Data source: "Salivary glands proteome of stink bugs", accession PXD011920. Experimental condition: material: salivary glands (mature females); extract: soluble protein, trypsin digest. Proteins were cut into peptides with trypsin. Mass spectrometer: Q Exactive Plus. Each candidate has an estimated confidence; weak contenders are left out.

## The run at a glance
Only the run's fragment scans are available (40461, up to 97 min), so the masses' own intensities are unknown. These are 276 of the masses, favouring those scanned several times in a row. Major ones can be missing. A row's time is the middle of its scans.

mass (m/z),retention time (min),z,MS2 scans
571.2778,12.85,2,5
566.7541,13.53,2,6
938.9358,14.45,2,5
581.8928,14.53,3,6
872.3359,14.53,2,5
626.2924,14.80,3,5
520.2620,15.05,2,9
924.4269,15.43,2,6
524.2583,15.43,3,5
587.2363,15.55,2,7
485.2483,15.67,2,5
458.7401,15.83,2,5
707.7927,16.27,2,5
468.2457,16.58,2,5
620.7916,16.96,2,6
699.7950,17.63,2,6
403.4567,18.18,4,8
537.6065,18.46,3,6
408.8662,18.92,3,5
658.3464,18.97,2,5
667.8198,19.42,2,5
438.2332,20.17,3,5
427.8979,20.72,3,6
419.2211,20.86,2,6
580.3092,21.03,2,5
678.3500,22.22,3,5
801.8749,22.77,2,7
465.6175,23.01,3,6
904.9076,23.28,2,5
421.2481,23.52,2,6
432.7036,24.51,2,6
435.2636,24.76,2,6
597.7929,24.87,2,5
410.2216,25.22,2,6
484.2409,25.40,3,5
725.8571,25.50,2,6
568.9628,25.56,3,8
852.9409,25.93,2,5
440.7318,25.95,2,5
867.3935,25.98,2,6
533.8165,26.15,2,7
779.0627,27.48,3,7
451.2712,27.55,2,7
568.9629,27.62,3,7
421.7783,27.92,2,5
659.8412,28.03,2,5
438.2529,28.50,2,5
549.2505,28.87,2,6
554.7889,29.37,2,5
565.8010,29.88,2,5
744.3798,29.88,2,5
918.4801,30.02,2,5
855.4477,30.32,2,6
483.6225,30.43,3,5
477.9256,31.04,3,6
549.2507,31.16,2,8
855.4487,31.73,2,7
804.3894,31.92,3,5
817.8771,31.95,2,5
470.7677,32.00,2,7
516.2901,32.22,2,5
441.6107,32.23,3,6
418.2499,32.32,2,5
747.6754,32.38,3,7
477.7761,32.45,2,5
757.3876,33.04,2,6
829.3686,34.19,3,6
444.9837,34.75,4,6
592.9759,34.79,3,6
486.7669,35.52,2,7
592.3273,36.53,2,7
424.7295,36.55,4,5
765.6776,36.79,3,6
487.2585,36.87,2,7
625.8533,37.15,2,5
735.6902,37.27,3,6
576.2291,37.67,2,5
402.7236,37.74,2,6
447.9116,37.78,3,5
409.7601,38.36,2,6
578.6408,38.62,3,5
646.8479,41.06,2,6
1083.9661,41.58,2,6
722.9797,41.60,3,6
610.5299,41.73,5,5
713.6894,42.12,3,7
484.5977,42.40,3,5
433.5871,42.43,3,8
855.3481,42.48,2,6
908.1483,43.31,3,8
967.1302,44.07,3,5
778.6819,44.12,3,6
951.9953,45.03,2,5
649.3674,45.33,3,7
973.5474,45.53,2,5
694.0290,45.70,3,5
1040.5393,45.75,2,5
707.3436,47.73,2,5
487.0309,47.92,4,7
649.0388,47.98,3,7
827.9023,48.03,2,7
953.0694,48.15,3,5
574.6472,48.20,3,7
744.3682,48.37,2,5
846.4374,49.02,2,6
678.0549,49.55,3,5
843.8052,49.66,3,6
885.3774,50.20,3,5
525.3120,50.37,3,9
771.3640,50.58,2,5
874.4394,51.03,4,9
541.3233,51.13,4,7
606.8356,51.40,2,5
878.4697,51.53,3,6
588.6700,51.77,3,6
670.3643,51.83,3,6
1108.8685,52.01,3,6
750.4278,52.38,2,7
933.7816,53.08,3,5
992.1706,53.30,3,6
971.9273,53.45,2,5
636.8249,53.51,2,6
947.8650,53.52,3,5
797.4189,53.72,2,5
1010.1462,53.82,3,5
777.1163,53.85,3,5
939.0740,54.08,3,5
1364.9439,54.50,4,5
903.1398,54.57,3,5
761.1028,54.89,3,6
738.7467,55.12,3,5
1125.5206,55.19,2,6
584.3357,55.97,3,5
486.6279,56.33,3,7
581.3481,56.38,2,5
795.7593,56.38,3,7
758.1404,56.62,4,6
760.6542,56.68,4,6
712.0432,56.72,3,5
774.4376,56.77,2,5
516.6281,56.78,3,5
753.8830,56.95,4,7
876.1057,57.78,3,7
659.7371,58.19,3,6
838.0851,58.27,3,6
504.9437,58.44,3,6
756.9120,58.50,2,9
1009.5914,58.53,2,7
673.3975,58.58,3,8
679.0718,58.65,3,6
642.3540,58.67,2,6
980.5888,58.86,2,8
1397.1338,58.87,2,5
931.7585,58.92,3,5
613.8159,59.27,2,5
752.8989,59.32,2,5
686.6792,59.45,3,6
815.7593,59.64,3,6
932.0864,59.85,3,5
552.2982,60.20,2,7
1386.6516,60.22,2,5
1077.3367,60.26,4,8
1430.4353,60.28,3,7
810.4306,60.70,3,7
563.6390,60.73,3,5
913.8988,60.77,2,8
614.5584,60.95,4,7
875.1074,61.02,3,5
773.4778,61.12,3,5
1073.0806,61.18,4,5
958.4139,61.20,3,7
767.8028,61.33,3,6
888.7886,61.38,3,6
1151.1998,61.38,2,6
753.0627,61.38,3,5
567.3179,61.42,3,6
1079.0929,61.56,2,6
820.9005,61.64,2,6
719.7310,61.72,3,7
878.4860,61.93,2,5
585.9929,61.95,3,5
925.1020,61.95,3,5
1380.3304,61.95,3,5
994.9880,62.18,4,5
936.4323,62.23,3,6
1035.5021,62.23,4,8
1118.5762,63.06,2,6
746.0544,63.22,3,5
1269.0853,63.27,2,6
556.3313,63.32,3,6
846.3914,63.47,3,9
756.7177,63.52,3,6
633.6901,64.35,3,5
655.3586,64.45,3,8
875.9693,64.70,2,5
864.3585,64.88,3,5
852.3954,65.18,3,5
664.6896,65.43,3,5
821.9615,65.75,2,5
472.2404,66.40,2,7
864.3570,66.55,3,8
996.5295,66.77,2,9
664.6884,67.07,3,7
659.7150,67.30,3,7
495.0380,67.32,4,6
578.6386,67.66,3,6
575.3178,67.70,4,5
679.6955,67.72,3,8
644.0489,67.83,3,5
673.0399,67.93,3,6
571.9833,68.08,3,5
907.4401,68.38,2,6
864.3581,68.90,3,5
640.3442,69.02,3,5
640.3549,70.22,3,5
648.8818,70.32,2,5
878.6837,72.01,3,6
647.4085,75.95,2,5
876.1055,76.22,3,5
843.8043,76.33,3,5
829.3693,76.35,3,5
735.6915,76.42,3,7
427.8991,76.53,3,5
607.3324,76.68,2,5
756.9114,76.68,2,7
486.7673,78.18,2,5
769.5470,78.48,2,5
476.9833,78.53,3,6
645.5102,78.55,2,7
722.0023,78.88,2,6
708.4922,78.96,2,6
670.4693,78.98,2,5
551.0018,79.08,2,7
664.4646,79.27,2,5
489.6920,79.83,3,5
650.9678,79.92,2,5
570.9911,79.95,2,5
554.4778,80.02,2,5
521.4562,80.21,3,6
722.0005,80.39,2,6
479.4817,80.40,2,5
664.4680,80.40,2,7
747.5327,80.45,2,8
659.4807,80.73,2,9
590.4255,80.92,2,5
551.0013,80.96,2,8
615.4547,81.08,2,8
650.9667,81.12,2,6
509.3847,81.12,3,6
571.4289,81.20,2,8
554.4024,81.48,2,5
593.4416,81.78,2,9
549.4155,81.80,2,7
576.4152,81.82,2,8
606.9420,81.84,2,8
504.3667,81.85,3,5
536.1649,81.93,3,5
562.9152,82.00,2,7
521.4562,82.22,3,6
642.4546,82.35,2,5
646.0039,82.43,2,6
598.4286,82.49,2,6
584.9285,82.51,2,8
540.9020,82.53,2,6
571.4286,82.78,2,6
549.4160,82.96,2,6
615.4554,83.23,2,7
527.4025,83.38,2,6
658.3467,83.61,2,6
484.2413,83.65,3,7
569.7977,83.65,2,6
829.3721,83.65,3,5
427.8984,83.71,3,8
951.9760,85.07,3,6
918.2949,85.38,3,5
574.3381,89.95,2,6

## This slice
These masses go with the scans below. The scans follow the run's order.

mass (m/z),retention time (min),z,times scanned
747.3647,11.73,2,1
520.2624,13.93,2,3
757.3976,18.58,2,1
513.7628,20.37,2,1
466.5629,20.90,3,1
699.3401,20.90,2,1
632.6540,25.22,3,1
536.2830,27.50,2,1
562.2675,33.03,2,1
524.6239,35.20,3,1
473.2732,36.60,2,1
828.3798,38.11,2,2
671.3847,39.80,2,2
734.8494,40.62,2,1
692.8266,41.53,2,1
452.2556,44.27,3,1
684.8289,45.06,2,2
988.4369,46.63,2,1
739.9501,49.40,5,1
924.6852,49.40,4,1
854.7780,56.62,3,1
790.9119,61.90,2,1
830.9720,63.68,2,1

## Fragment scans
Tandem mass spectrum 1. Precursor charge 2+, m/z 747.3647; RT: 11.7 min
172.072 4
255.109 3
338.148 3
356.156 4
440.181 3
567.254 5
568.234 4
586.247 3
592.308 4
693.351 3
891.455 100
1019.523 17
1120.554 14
Interpreted peaks:
* 172.072 = b2
* 255.109 = b3-H2O
* 356.156 = b4-H2O
* 586.247 = b6-NH3
* 592.308 = y5
* 693.351 = y6
* 891.455 = y8
* 1019.523 = y9
* 1120.554 = y10
Possible peptides:
#1 GNTTTQPTTSTQTR [90%]

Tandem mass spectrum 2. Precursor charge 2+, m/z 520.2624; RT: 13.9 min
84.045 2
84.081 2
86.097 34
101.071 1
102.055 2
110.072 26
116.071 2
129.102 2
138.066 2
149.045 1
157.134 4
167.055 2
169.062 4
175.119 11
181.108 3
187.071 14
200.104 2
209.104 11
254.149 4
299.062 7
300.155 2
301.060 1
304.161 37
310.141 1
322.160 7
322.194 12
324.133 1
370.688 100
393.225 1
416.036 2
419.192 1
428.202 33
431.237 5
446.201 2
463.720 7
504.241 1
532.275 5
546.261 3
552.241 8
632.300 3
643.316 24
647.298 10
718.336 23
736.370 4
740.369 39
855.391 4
Interpreted peaks:
* 84.045 = imm(E-H2O)
* 86.097 = imm(L/I)
* 102.055 = imm(E)
* 110.072 = imm(H)
* 157.134 = a2
* 175.119 = y1
* 181.108 = int. AH-CO
* 187.071 = int. AD
* 209.104 = int. AH
* 300.155 = int. ADL
* 304.161 = y2
* 322.194 = b3
* 324.133 = int. HAD
* 393.225 = b4
* 419.192 = y3
* 428.202 = y7^2
* 463.720 = y8^2
* 532.275 = y4
* 647.298 = y5
* 718.336 = y6
* 736.370 = b7
* 855.391 = y7
Possible peptides:
#1 LAHADLDER [99%]

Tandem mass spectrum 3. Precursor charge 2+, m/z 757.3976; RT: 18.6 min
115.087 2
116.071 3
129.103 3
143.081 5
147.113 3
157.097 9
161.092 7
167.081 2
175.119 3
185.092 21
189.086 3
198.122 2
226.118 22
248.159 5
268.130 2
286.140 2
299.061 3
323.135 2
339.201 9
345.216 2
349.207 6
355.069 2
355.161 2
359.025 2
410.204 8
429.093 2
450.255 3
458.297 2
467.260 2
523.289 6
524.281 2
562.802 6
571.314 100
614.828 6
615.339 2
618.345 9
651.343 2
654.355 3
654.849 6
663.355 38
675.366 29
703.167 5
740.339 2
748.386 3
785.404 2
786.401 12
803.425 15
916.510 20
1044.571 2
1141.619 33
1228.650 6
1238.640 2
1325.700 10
Interpreted peaks:
* 129.103 = y1-H2O
* 147.113 = y1
* 157.097 = int. PS-CO
* 161.092 = a2
* 167.081 = int. PS-H2O
* 185.092 = int. PS
* 189.086 = b2
* 198.122 = int. PQ-CO
* 226.118 = int. PQ
* 248.159 = y2
* 268.130 = b3-H2O
* 286.140 = b3
* 339.201 = int. PQI
* 349.207 = y3
* 355.161 = b4-H2O
* 410.204 = int. PSPQ
* 450.255 = y4
* 467.260 = int. PQIQ
* 523.289 = int. PSPQI
* 524.281 = int. PQIQG
* 562.802 = y11-NH3^2
* 571.314 = y11^2
* 614.828 = y12^2
* 618.345 = y6
* 651.343 = int. PSPQIQ
* 654.355 = y13-H2O^2
* 654.849 = y13-NH3^2
* 663.355 = y13^2
* 675.366 = y7
* 748.386 = p-H2O^2
* 786.401 = y8-NH3
* 803.425 = y8
* 916.510 = y9
* 1044.571 = y10
* 1141.619 = y11
* 1228.650 = y12
* 1325.700 = y13
Possible peptides:
#1 STPSPQIQGPATTTK [99%]

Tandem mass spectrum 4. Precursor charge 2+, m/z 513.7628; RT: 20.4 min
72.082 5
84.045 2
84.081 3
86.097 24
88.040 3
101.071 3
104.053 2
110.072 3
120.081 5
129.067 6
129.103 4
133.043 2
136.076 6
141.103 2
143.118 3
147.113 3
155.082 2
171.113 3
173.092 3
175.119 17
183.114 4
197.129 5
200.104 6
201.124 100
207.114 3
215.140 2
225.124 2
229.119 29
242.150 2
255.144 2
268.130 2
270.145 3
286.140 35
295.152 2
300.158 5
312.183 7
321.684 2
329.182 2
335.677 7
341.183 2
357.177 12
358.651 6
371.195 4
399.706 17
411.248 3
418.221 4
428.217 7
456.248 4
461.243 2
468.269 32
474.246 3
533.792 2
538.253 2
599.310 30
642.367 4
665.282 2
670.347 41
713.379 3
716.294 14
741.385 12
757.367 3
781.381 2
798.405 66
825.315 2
Interpreted peaks:
* 72.082 = imm(V)
* 86.097 = imm(L/I)
* 88.040 = a1
* 101.071 = int. GA-CO
* 104.053 = imm(M)
* 110.072 = imm(H)
* 129.067 = int. GA
* 143.118 = int. LG-CO
* 171.113 = int. LG
* 175.119 = y1
* 200.104 = int. GAA
* 201.124 = a2
* 229.119 = b2
* 242.150 = int. LGA
* 268.130 = b3-H2O
* 286.140 = b3
* 295.152 = y2-NH3
* 300.158 = y5^2
* 329.182 = a4
* 335.677 = y6^2
* 357.177 = b4
* 371.195 = y7^2
* 399.706 = y8^2
* 411.248 = y3
* 428.217 = b5
* 456.248 = y9^2
* 468.269 = y4
* 599.310 = y5
* 670.347 = y6
* 741.385 = y7
* 781.381 = y8-NH3
* 798.405 = y8
Possible peptides:
#1 DLGAAMGVHR [99%]

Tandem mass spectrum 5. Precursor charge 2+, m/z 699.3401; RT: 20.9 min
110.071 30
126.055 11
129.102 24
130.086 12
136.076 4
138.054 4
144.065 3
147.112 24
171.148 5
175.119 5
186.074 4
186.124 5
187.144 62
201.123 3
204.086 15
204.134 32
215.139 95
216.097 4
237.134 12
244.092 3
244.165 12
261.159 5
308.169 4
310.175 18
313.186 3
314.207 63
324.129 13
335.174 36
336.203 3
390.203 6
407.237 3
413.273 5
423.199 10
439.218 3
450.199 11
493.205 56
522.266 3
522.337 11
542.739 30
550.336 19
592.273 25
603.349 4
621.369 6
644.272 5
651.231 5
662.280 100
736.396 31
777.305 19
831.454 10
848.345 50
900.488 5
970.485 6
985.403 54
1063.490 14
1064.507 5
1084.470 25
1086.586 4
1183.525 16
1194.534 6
Interpreted peaks:
* 110.071 = imm(H)
* 129.102 = y1-H2O
* 130.086 = y1-NH3
* 147.112 = y1
* 186.124 = y2-H2O
* 187.144 = a2
* 204.134 = y2
* 215.139 = b2
* 237.134 = int. VH
* 308.169 = int. VHA
* 314.207 = b3
* 324.129 = int. HAD
* 335.174 = y3
* 336.203 = int. VVH
* 407.237 = int. VVHA
* 413.273 = b4
* 423.199 = int. VHAD
* 450.199 = y4
* 493.205 = y9^2
* 522.337 = a5
* 542.739 = y10^2
* 550.336 = b5
* 592.273 = y11^2
* 621.369 = b6
* 644.272 = y6-H2O
* 662.280 = y6
* 736.396 = b7
* 777.305 = y7
* 848.345 = y8
* 985.403 = y9
* 1084.470 = y10
* 1194.534 = b11
Possible peptides:
#1 TIVVHADPDDMGK [99%]

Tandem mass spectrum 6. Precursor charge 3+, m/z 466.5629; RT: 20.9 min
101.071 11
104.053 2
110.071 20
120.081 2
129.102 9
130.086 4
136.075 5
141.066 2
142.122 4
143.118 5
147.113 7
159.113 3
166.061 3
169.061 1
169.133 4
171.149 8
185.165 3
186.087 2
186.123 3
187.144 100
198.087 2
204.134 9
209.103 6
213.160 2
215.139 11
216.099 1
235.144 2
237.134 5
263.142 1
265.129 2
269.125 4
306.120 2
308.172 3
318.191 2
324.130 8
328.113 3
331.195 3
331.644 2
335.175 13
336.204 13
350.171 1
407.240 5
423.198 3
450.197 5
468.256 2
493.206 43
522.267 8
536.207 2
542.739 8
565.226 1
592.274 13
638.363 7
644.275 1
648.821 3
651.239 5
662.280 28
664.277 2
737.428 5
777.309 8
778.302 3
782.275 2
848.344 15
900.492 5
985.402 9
Same neutral mass as scan 5, at another charge and at about the same time. The peaks in common include scan 5's y4, y6, y7, y8, y9, y9^2, y10^2 and y11^2.
Interpreted peaks:
* 104.053 = imm(M)
* 110.071 = imm(H)
* 129.102 = y1-H2O
* 130.086 = y1-NH3
* 147.113 = y1
* 185.165 = int. IV-CO
* 186.123 = y2-H2O
* 187.144 = a2
* 204.134 = y2
* 209.103 = int. HA
* 213.160 = int. IV
* 215.139 = b2
* 237.134 = int. VH
* 308.172 = int. VHA
* 324.130 = int. HAD
* 328.113 = int. DPD
* 331.644 = y6^2
* 335.175 = y3
* 336.204 = int. VVH
* 407.240 = int. VVHA
* 423.198 = int. VHAD
* 450.197 = y4
* 493.206 = y9^2
* 542.739 = y10^2
* 565.226 = y5
* 592.274 = y11^2
* 644.275 = y6-H2O
* 648.821 = y12^2
* 662.280 = y6
* 777.309 = y7
* 848.344 = y8
* 985.402 = y9
Possible peptides:
#1 TIVVHADPDDMGK [99%]
Probably mixed in: ANGASVYVGIHPSK, 3+, precursor 467.25. Ions: b2 186.087, y3 331.195, y4 468.256, y6 638.363, y7 737.428, y8 900.492

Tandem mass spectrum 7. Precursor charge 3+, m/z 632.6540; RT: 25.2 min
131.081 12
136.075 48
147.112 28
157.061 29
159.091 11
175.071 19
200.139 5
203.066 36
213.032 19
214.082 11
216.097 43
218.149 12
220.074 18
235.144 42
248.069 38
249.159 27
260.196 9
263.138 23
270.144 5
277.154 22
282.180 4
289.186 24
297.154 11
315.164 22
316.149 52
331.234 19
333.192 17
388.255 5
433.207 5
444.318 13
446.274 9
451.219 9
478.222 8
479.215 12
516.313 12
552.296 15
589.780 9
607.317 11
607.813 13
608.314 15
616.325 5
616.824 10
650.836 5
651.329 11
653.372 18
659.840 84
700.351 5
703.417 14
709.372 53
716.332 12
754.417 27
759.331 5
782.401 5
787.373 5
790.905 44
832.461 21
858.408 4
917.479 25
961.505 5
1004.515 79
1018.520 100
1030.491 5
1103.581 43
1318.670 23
Interpreted peaks:
* 136.075 = imm(Y)
* 147.112 = y1
* 175.071 = a2
* 200.139 = y2-H2O
* 203.066 = b2
* 216.097 = int. SQ
* 218.149 = y2
* 235.144 = int. YV-CO
* 249.159 = int. IY-CO
* 263.138 = int. YV
* 277.154 = int. IY
* 289.186 = y3
* 297.154 = int. VSQ-H2O
* 315.164 = int. VSQ
* 316.149 = b3
* 388.255 = y4
* 451.219 = a4
* 479.215 = b4
* 516.313 = y5
* 552.296 = y10^2
* 607.317 = y11-H2O^2
* 607.813 = y11-NH3^2
* 608.314 = y11-NH3^2 M+1
* 616.325 = y11^2
* 650.836 = y12-H2O^2
* 651.329 = y12-NH3^2
* 653.372 = y6
* 659.840 = y12^2
* 709.372 = y13^2
* 754.417 = y7
* 790.905 = y14^2
* 917.479 = y8
* 1004.515 = y9
* 1103.581 = y10
* 1318.670 = y12
Possible peptides:
#1 SDIYVSQVSYTHQVAAK [99%]
Probably mixed in: SC[Carbamidomethyl]GEEC[Carbamidomethyl]VIAIK, 2+, precursor 633.30. Ions: b2 248.069, y2 260.196, y3 331.234, y4 444.318, y6 703.417, y7 832.461, y8 961.505, y9 1018.520

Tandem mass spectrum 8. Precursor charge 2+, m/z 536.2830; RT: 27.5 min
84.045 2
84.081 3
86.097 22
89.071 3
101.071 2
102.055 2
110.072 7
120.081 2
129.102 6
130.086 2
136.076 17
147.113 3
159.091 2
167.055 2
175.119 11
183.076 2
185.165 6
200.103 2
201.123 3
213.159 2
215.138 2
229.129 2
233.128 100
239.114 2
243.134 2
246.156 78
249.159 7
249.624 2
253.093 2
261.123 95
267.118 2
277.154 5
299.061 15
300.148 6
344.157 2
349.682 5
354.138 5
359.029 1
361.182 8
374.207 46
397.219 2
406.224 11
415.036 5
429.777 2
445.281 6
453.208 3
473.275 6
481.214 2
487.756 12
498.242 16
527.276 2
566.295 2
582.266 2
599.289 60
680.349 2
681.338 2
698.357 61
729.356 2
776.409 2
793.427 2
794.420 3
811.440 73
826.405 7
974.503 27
Interpreted peaks:
* 86.097 = imm(L/I)
* 110.072 = imm(H)
* 136.076 = imm(Y)
* 175.119 = y1
* 185.165 = int. LV-CO
* 201.123 = int. VT
* 213.159 = int. LV
* 229.129 = y2-NH3
* 233.128 = a2
* 239.114 = int. TH
* 246.156 = y2
* 249.159 = int. YL-CO
* 249.624 = y4^2
* 253.093 = int. HD
* 261.123 = b2
* 277.154 = int. YL
* 300.148 = y5^2
* 344.157 = y3-NH3
* 349.682 = y6^2
* 354.138 = int. THD
* 361.182 = y3
* 374.207 = b3
* 397.219 = y7-H2O^2
* 406.224 = y7^2
* 445.281 = a4
* 453.208 = int. VTHD
* 473.275 = b4
* 481.214 = y4-NH3
* 487.756 = y8^2
* 498.242 = y4
* 527.276 = p-H2O^2
* 582.266 = y5-NH3
* 599.289 = y5
* 680.349 = y6-H2O
* 698.357 = y6
* 793.427 = y7-H2O
* 794.420 = y7-NH3
* 811.440 = y7
* 826.405 = b7
* 974.503 = y8
Possible peptides:
#1 PYLVTHDAR [99%]

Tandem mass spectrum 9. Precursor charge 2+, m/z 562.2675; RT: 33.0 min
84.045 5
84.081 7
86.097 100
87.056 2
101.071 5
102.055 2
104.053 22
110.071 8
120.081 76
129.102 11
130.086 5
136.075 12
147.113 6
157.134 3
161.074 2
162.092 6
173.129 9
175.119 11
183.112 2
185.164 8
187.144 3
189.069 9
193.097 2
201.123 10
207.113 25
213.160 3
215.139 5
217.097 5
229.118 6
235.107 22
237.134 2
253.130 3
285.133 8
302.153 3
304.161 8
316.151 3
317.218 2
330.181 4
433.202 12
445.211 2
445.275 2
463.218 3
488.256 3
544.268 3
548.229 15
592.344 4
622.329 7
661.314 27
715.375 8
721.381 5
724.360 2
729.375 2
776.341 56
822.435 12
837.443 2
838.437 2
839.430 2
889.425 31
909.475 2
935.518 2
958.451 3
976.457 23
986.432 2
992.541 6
Interpreted peaks:
* 84.045 = imm(E-H2O)
* 86.097 = imm(L/I)
* 102.055 = imm(E)
* 120.081 = imm(F)
* 173.129 = int. SI-CO
* 175.119 = y1
* 183.112 = int. SI-H2O
* 201.123 = int. SI
* 207.113 = a2
* 217.097 = b2-H2O
* 229.118 = int. ID
* 235.107 = b2
* 304.161 = y2
* 316.151 = int. SID
* 330.181 = b3-H2O
* 433.202 = y3
* 445.211 = y7^2
* 463.218 = b4
* 548.229 = y4
* 661.314 = y5
* 776.341 = y6
* 889.425 = y7
* 958.451 = y8-H2O
* 976.457 = y8
Possible peptides:
#1 FSIDLDEER [99%]
Probably mixed in: MGLTEFQAVK, 2+, precursor 562.29. Ions: y1 147.113, b2 189.069, b3 302.153, y3 317.218, y4 445.275, y5 592.344, y7 822.435, y8 935.518, y9 992.541

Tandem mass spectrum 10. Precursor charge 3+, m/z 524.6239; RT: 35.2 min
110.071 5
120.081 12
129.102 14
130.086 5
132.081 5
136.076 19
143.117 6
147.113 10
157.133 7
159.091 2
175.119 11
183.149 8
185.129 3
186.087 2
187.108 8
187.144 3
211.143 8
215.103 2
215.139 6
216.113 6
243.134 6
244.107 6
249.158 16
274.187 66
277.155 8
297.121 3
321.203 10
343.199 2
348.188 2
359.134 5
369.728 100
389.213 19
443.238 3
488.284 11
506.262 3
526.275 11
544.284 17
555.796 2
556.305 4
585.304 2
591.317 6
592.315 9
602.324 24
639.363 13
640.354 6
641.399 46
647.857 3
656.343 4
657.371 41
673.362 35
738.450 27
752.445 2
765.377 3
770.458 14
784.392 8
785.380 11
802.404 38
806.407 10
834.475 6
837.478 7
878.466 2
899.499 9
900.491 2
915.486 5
Interpreted peaks:
* 159.091 = imm(W)
* 175.119 = y1
* 186.087 = int. AN
* 187.108 = int. VD-CO
* 187.144 = int. TL-CO
* 215.103 = int. VD
* 215.139 = int. TL
* 243.134 = int. IE
* 274.187 = y2
* 343.199 = int. QTL
* 389.213 = y3
* 443.238 = b3
* 488.284 = y4
* 526.275 = b4-H2O
* 544.284 = b4
* 556.305 = y10-H2O^2
* 585.304 = y5-NH3
* 602.324 = y5
* 639.363 = b5-H2O
* 657.371 = b5
* 673.362 = y6
* 752.445 = b6-H2O
* 770.458 = b6
* 784.392 = y7-H2O
* 785.380 = y7-NH3
* 802.404 = y7
* 899.499 = b7
* 915.486 = y8
Possible peptides:
#1 KWQTLIEANVDVR [99%]

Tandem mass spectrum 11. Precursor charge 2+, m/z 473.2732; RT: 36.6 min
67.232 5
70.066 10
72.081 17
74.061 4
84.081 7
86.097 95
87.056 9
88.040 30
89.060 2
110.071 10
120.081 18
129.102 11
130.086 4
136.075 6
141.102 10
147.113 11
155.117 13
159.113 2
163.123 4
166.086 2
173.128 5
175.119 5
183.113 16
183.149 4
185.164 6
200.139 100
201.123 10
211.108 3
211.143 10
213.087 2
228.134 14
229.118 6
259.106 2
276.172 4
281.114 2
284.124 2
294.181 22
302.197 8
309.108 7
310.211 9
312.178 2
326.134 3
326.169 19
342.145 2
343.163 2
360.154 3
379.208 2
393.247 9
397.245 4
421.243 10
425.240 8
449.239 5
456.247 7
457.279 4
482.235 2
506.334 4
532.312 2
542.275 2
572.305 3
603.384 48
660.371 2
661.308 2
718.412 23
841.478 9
Interpreted peaks:
* 70.066 = imm(P)
* 72.081 = imm(V)
* 84.081 = imm(K-NH3)
* 86.097 = imm(L/I)
* 87.056 = a1
* 88.040 = imm(D)
* 120.081 = imm(F)
* 129.102 = y1-H2O
* 130.086 = y1-NH3
* 147.113 = y1
* 183.149 = int. PL-CO
* 200.139 = a2
* 201.123 = int. ID-CO
* 211.108 = b2-NH3
* 211.143 = int. PL
* 213.087 = int. DP
* 228.134 = b2
* 229.118 = int. ID
* 276.172 = y2-H2O
* 294.181 = y2
* 302.197 = y5^2
* 310.211 = int. PLV
* 326.134 = b3-NH3
* 326.169 = int. IDP
* 343.163 = b3
* 393.247 = y3
* 425.240 = int. DPLV
* 457.279 = int. PLVF
* 506.334 = y4
* 603.384 = y5
* 718.412 = y6
Possible peptides:
#1 NIDPLVFK [99%]

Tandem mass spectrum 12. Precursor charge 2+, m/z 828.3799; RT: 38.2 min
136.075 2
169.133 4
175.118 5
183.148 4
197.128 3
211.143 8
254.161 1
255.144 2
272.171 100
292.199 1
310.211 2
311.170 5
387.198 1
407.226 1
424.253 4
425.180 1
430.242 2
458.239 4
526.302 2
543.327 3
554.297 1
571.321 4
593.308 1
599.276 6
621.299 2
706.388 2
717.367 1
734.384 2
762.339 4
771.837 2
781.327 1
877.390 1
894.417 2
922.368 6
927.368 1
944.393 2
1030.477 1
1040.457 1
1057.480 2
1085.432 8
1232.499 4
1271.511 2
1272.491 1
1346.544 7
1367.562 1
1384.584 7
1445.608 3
Interpreted peaks:
* 136.075 = imm(Y)
* 169.133 = int. PV-CO
* 175.118 = y1
* 183.148 = a2
* 197.128 = int. PV
* 211.143 = b2
* 254.161 = y2-H2O
* 255.144 = y2-NH3
* 272.171 = y2
* 292.199 = b3-H2O
* 310.211 = b3
* 387.198 = y3
* 407.226 = b4-H2O
* 554.297 = b5-H2O
* 771.837 = y12^2
* 877.390 = b7-H2O
* 1040.457 = b8-H2O
* 1346.544 = y10
* 1367.562 = b11-NH3
* 1384.584 = b11
* 1445.608 = y11
Possible peptides:
#1 LPVDFYC[Carbamidomethyl]YPNDPR [99%]

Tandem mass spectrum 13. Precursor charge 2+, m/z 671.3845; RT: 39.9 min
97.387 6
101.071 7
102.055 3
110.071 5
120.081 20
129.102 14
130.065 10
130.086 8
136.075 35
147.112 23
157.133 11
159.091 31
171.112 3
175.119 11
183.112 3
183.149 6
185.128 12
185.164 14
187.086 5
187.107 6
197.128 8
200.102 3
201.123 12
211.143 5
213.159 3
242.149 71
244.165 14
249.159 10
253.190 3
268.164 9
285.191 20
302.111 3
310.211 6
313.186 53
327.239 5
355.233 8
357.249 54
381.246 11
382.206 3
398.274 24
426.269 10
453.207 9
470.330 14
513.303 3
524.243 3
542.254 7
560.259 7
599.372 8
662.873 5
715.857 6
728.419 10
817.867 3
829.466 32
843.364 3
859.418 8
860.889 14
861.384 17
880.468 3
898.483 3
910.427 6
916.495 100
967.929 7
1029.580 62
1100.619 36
Interpreted peaks:
* 101.071 = a2
* 102.055 = imm(E)
* 129.102 = y1-H2O
* 130.086 = y1-NH3
* 147.112 = y1
* 157.133 = int. LA-CO
* 171.112 = int. GL
* 183.112 = int. LS-H2O
* 183.149 = int. LP-CO
* 185.128 = int. LA
* 201.123 = int. LS
* 211.143 = int. LP
* 242.149 = b3
* 285.191 = a4
* 313.186 = b4
* 355.233 = int. GLAL
* 357.249 = y3
* 398.274 = a5
* 426.269 = b5
* 470.330 = y4
* 513.303 = b6
* 599.372 = y5
* 662.873 = p-NH3^2
* 728.419 = y6
* 829.466 = y7
* 898.483 = y8-H2O
* 916.495 = y8
* 1029.580 = y9
* 1100.619 = y10
Possible peptides:
#1 AGLALSTEELPIK [99%]

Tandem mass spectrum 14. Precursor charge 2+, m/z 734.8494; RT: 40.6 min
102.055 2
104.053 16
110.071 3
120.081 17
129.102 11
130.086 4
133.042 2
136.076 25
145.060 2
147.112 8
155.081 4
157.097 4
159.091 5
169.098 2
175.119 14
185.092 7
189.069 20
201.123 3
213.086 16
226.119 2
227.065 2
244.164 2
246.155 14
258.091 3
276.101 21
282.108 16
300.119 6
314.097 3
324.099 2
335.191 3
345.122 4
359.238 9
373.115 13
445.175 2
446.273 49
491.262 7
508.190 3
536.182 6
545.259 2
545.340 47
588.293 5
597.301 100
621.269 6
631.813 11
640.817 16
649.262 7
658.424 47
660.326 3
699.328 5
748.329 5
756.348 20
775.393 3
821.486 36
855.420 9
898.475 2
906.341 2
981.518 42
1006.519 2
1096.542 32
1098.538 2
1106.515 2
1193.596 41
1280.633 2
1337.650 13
Interpreted peaks:
* 104.053 = imm(M)
* 133.042 = imm(C(cam))
* 136.076 = imm(Y)
* 145.060 = int. GS
* 157.097 = int. SP-CO
* 175.119 = y1
* 185.092 = int. SP
* 189.069 = b2
* 201.123 = int. SL
* 213.086 = int. PD
* 246.155 = y2
* 258.091 = b3-H2O
* 276.101 = b3
* 282.108 = int. SPD-H2O
* 300.119 = int. SPD
* 324.099 = int. C[Carbamidomethyl]Y
* 359.238 = y3
* 373.115 = int. PDC[Carbamidomethyl]
* 446.273 = y4
* 491.262 = y8^2
* 536.182 = int. PDC[Carbamidomethyl]Y
* 545.340 = y5
* 588.293 = y10-H2O^2
* 597.301 = y10^2
* 631.813 = y11-H2O^2
* 640.817 = y11^2
* 649.262 = int. PDC[Carbamidomethyl]YL
* 658.424 = y6
* 660.326 = y12-H2O^2
* 748.329 = int. PDC[Carbamidomethyl]YLV
* 821.486 = y7
* 906.341 = b8-H2O
* 981.518 = y8
* 1096.542 = y9
* 1193.596 = y10
* 1280.633 = y11
* 1337.650 = y12
Possible peptides:
#1 MGSPDC[Carbamidomethyl]YLVSLAR [99%]

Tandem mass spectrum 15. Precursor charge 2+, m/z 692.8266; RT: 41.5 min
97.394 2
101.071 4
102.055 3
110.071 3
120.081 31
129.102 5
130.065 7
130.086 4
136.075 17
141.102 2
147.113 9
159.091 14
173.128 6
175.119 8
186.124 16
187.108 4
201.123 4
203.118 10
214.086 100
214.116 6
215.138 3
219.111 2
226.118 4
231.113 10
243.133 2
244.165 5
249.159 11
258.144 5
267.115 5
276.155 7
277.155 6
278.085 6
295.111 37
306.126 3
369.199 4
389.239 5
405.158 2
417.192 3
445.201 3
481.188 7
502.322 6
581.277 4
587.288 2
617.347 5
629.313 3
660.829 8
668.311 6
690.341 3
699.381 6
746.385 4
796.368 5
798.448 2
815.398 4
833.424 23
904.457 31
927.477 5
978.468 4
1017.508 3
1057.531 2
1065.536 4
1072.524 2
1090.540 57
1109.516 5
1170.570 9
Interpreted peaks:
* 102.055 = imm(E)
* 120.081 = imm(F)
* 129.102 = y1-H2O
* 130.086 = y1-NH3
* 147.113 = y1
* 159.091 = imm(W)
* 215.138 = int. LE-CO
* 231.113 = b2-CH4SO
* 243.133 = int. LE
* 258.144 = y2-H2O
* 267.115 = a2
* 276.155 = y2
* 295.111 = b2
* 389.239 = y3
* 405.158 = int. M[Oxidation]WA
* 417.192 = b3-CH4SO
* 481.188 = b3
* 502.322 = y4
* 617.347 = y5
* 660.829 = p-CH4SO^2
* 746.385 = y6
* 833.424 = y7
* 904.457 = y8
* 1072.524 = y9-H2O
* 1090.540 = y9
Possible peptides:
#1 FM[Oxidation]WASEDLLEK [99%]

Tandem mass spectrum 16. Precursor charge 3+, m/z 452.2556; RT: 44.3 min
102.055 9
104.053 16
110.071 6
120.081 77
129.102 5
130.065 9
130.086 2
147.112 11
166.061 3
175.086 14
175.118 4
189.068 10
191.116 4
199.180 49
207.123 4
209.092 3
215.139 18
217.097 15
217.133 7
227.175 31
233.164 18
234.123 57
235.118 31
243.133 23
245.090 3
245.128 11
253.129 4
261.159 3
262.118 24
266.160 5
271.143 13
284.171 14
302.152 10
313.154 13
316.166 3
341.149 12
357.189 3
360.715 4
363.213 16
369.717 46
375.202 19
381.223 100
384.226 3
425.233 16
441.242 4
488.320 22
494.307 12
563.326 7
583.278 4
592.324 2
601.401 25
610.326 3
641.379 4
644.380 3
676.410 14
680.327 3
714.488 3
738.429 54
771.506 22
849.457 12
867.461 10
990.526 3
Interpreted peaks:
* 102.055 = imm(E)
* 110.071 = imm(H)
* 120.081 = imm(F)
* 129.102 = y1-H2O
* 130.086 = y1-NH3
* 147.112 = y1
* 191.116 = y3^2
* 199.180 = int. II-CO
* 207.123 = int. PH-CO
* 215.139 = int. IE-CO
* 217.133 = int. PF-CO
* 227.175 = int. II
* 233.164 = int. FI-CO
* 234.123 = a2
* 235.118 = int. PH
* 243.133 = int. IE
* 245.090 = b2-NH3
* 245.128 = int. PF
* 261.159 = int. FI
* 262.118 = b2
* 266.160 = y2-H2O
* 284.171 = y2
* 357.189 = b3-H2O
* 363.213 = y3-H2O
* 369.717 = y6^2
* 375.202 = b3
* 381.223 = y3
* 425.233 = y7-H2O^2
* 494.307 = y4
* 592.324 = int. PFIPH
* 641.379 = y5
* 738.429 = y6
* 849.457 = y7-H2O
Possible peptides:
#1 NFIIEPFIPHK [99%]

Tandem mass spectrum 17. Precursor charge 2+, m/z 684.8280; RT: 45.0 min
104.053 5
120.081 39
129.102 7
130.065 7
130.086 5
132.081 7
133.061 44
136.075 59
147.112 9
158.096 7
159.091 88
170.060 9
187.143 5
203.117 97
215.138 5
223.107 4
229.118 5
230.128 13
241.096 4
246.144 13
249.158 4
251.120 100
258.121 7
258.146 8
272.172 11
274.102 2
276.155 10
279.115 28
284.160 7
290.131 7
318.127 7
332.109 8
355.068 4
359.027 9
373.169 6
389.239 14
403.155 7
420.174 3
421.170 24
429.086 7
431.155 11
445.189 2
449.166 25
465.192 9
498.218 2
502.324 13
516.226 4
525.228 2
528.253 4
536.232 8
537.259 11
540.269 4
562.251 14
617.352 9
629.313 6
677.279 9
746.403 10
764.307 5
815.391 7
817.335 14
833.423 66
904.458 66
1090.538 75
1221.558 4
Relative to scan 15, this peptide measures about 16.00 Da lighter. The peaks in common include that scan's y1, y2, y3, y4, y5, y7, y8 and y9. Shifted by that mass: scan 15's b2 to 279.115, b3 to 465.192.
Interpreted peaks:
* 104.053 = imm(M)
* 120.081 = imm(F)
* 129.102 = y1-H2O
* 130.086 = y1-NH3
* 147.112 = y1
* 159.091 = imm(W)
* 229.118 = int. DL
* 230.128 = int. WA-CO
* 251.120 = a2
* 258.121 = int. WA
* 258.146 = y2-H2O
* 276.155 = y2
* 279.115 = b2
* 290.131 = int. MW-CO
* 318.127 = int. MW
* 332.109 = int. SED
* 389.239 = y3
* 445.189 = int. SEDL
* 465.192 = b3
* 502.324 = y4
* 536.232 = b4
* 537.259 = y9-NH3^2
* 617.352 = y5
* 746.403 = y6
* 833.423 = y7
* 904.458 = y8
* 1090.538 = y9
* 1221.558 = y10
Possible peptides:
#1 FMWASEDLLEK [99%]

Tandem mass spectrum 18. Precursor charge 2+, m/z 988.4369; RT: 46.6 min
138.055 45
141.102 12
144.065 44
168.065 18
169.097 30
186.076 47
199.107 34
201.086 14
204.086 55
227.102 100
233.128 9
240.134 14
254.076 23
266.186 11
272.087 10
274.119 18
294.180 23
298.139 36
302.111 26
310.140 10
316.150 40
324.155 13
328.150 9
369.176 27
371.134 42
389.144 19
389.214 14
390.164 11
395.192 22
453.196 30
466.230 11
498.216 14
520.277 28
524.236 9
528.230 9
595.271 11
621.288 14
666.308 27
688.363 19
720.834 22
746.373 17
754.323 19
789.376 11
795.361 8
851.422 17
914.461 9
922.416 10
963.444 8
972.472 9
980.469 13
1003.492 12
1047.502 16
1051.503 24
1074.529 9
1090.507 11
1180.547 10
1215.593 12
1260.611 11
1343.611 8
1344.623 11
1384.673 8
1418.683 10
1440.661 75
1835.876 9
Interpreted peaks:
* 274.119 = a2
* 302.111 = b2
* 371.134 = b3-H2O
* 389.144 = b3
* 389.214 = y4
* 390.164 = int. PYE
* 688.363 = y7
* 720.834 = y13^2
* 851.422 = y8
* 922.416 = y16-NH3^2
* 963.444 = y9-NH3
* 980.469 = y9
* 1051.503 = y10
* 1180.547 = y11
* 1343.611 = y12
* 1344.623 = y12 M+1
* 1440.661 = y13
Possible peptides:
#1 DWSFPYEAEYGEIGGQK [99%]

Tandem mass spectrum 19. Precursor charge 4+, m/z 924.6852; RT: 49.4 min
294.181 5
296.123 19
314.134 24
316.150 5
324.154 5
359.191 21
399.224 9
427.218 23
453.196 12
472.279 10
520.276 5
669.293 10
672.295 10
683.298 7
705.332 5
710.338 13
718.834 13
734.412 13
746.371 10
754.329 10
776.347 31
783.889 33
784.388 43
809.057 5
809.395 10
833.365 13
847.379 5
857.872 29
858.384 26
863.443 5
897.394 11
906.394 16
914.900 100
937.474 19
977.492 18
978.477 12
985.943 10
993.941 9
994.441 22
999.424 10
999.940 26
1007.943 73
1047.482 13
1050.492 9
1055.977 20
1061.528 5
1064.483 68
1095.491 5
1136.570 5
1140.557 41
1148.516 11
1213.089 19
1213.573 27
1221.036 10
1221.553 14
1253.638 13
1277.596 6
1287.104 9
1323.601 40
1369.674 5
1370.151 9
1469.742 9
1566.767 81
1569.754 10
Interpreted peaks:
* 296.123 = int. PSE-H2O
* 314.134 = int. PSE
* 359.191 = y3
* 427.218 = int. LPSE
* 472.279 = y4
* 669.293 = b12^2
* 672.295 = b17^3
* 718.834 = b13^2
* 734.412 = y6
* 776.347 = b14^2
* 783.889 = y13^2
* 784.388 = y13^2 M+1
* 857.872 = b15^2
* 863.443 = y7
* 906.394 = b16-NH3^2
* 914.900 = b16^2
* 977.492 = y8
* 999.424 = b17-NH3^2
* 1007.943 = b17^2
* 1055.977 = b18-NH3^2
* 1064.483 = b18^2
* 1140.557 = y9
* 1221.036 = b21^2
* 1253.638 = y10
* 1277.596 = b22^2
* 1566.767 = y13
Possible peptides:
#1 KHIEMGTSSHNDVDYNWLPSEIYNEYVLDPK at M+2 [99%]

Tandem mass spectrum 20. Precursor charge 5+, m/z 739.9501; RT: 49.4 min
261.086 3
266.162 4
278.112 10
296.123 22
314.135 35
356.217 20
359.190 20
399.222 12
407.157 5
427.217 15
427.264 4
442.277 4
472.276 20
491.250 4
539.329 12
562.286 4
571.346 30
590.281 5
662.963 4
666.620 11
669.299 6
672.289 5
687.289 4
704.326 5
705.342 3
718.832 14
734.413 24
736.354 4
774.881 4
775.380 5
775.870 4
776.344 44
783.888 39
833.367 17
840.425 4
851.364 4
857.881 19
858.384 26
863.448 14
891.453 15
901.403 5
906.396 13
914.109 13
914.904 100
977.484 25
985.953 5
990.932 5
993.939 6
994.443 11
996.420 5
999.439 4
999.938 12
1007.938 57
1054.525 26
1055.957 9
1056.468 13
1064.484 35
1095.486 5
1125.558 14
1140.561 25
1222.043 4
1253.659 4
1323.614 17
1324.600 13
Interpreted peaks:
* 266.162 = b2
* 278.112 = int. YN
* 296.123 = int. PSE-H2O
* 314.135 = int. PSE
* 359.190 = y3
* 407.157 = int. YNE
* 427.217 = int. LPSE
* 472.276 = y4
* 491.250 = int. YVLD
* 571.346 = y5
* 590.281 = int. PSEIY
* 669.299 = b12^2
* 672.289 = b17^3
* 704.326 = int. PSEIYN
* 718.832 = b13^2
* 734.413 = y6
* 774.881 = y13-H2O^2
* 775.380 = y13-NH3^2
* 776.344 = b14^2
* 783.888 = y13^2
* 840.425 = y14^2
* 857.881 = b15^2
* 858.384 = b15^2 M+1
* 863.448 = y7
* 906.396 = b16-NH3^2
* 914.904 = b16^2
* 977.484 = y8
* 999.439 = b17-NH3^2
* 999.938 = b17-NH3^2 M+1
* 1007.938 = b17^2
* 1055.957 = b18-NH3^2
* 1056.468 = b18-NH3^2 M+1
* 1064.484 = b18^2
* 1140.561 = y9
* 1253.659 = y10
Possible peptides:
#1 KHIEMGTSSHNDVDYNWLPSEIYNEYVLDPK at M+2 [99%]

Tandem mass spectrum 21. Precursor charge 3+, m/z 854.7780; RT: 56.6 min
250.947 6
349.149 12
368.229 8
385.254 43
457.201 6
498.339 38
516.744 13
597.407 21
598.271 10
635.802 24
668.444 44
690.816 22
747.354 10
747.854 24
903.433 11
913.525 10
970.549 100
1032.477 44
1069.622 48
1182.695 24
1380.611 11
Interpreted peaks:
* 349.149 = int. YGQ
* 368.229 = y3-NH3
* 385.254 = y3
* 498.339 = y4
* 516.744 = b9^2
* 597.407 = y5
* 598.271 = b10^2
* 668.444 = y6
* 690.816 = b12^2
* 747.354 = b13^2
* 903.433 = b8
* 913.525 = y8
* 970.549 = y9
* 1032.477 = b9
* 1069.622 = y10
* 1182.695 = y11
* 1380.611 = b12
Possible peptides:
#1 PAYHSSFLEYGQLVGNMAVLPLR [99%]

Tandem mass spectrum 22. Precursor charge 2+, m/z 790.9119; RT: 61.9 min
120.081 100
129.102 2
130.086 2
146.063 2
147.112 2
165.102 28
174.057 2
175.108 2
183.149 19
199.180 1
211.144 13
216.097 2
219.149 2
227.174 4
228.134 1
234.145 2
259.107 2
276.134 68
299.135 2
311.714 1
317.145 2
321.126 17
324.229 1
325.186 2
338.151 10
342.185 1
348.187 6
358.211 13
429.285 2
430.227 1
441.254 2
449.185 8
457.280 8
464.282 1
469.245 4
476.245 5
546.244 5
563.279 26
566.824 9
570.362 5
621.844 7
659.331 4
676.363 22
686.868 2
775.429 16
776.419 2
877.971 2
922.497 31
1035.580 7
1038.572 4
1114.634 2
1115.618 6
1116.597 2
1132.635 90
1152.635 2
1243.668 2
Interpreted peaks:
* 120.081 = imm(F)
* 129.102 = y1-H2O
* 130.086 = y1-NH3
* 146.063 = a1
* 147.112 = y1
* 174.057 = b1
* 183.149 = int. PI-CO
* 211.144 = int. PI
* 216.097 = int. SQ
* 234.145 = y2
* 276.134 = int. FQ
* 321.126 = b2
* 348.187 = y3
* 358.211 = int. PIF
* 449.185 = b3
* 457.280 = int. PIFV
* 476.245 = y4
* 546.244 = b4
* 563.279 = y5
* 566.824 = y10^2
* 570.362 = int. PIFVL
* 621.844 = y11-H2O^2
* 676.363 = y6
* 775.429 = y7
* 922.497 = y8
* 1035.580 = y9
* 1114.634 = y10-H2O
* 1115.618 = y10-NH3
* 1132.635 = y10
* 1243.668 = y11-NH3
Possible peptides:
#1 [Acetyl]-MFQPIFVLSQNSK [99%]

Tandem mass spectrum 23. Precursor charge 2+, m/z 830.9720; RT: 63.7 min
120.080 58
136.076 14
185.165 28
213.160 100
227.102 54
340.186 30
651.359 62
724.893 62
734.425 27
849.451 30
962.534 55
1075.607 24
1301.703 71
Interpreted peaks:
* 120.080 = imm(F)
* 185.165 = a2
* 213.160 = b2
* 227.102 = int. PE
* 340.186 = int. PEI
* 651.359 = y11^2
* 724.893 = y12^2
* 734.425 = y6
* 849.451 = y7
* 962.534 = y8
* 1075.607 = y9
* 1301.703 = y11
Possible peptides:
#1 LVFPEILDLNNFVK [90%]

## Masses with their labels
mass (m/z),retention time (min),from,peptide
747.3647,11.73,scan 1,GNTTTQPTTSTQTR
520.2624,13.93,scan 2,LAHADLDER
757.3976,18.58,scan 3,STPSPQIQGPATTTK
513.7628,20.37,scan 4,DLGAAMGVHR
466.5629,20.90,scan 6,TIVVHADPDDMGK
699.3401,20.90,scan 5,TIVVHADPDDMGK
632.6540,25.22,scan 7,SDIYVSQVSYTHQVAAK
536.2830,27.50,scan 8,PYLVTHDAR
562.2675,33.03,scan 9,FSIDLDEER
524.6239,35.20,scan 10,KWQTLIEANVDVR
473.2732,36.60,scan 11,NIDPLVFK
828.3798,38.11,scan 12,LPVDFYC[Carbamidomethyl]YPNDPR
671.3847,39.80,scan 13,AGLALSTEELPIK
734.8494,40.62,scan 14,MGSPDC[Carbamidomethyl]YLVSLAR
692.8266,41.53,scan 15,FM[Oxidation]WASEDLLEK
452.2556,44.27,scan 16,NFIIEPFIPHK
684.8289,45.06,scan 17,FMWASEDLLEK
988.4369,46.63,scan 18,DWSFPYEAEYGEIGGQK
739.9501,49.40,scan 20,KHIEMGTSSHNDVDYNWLPSEIYNEYVLDPK at M+2
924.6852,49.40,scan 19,KHIEMGTSSHNDVDYNWLPSEIYNEYVLDPK at M+2
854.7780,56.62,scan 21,PAYHSSFLEYGQLVGNMAVLPLR
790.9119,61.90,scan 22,[Acetyl]-MFQPIFVLSQNSK
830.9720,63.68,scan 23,LVFPEILDLNNFVK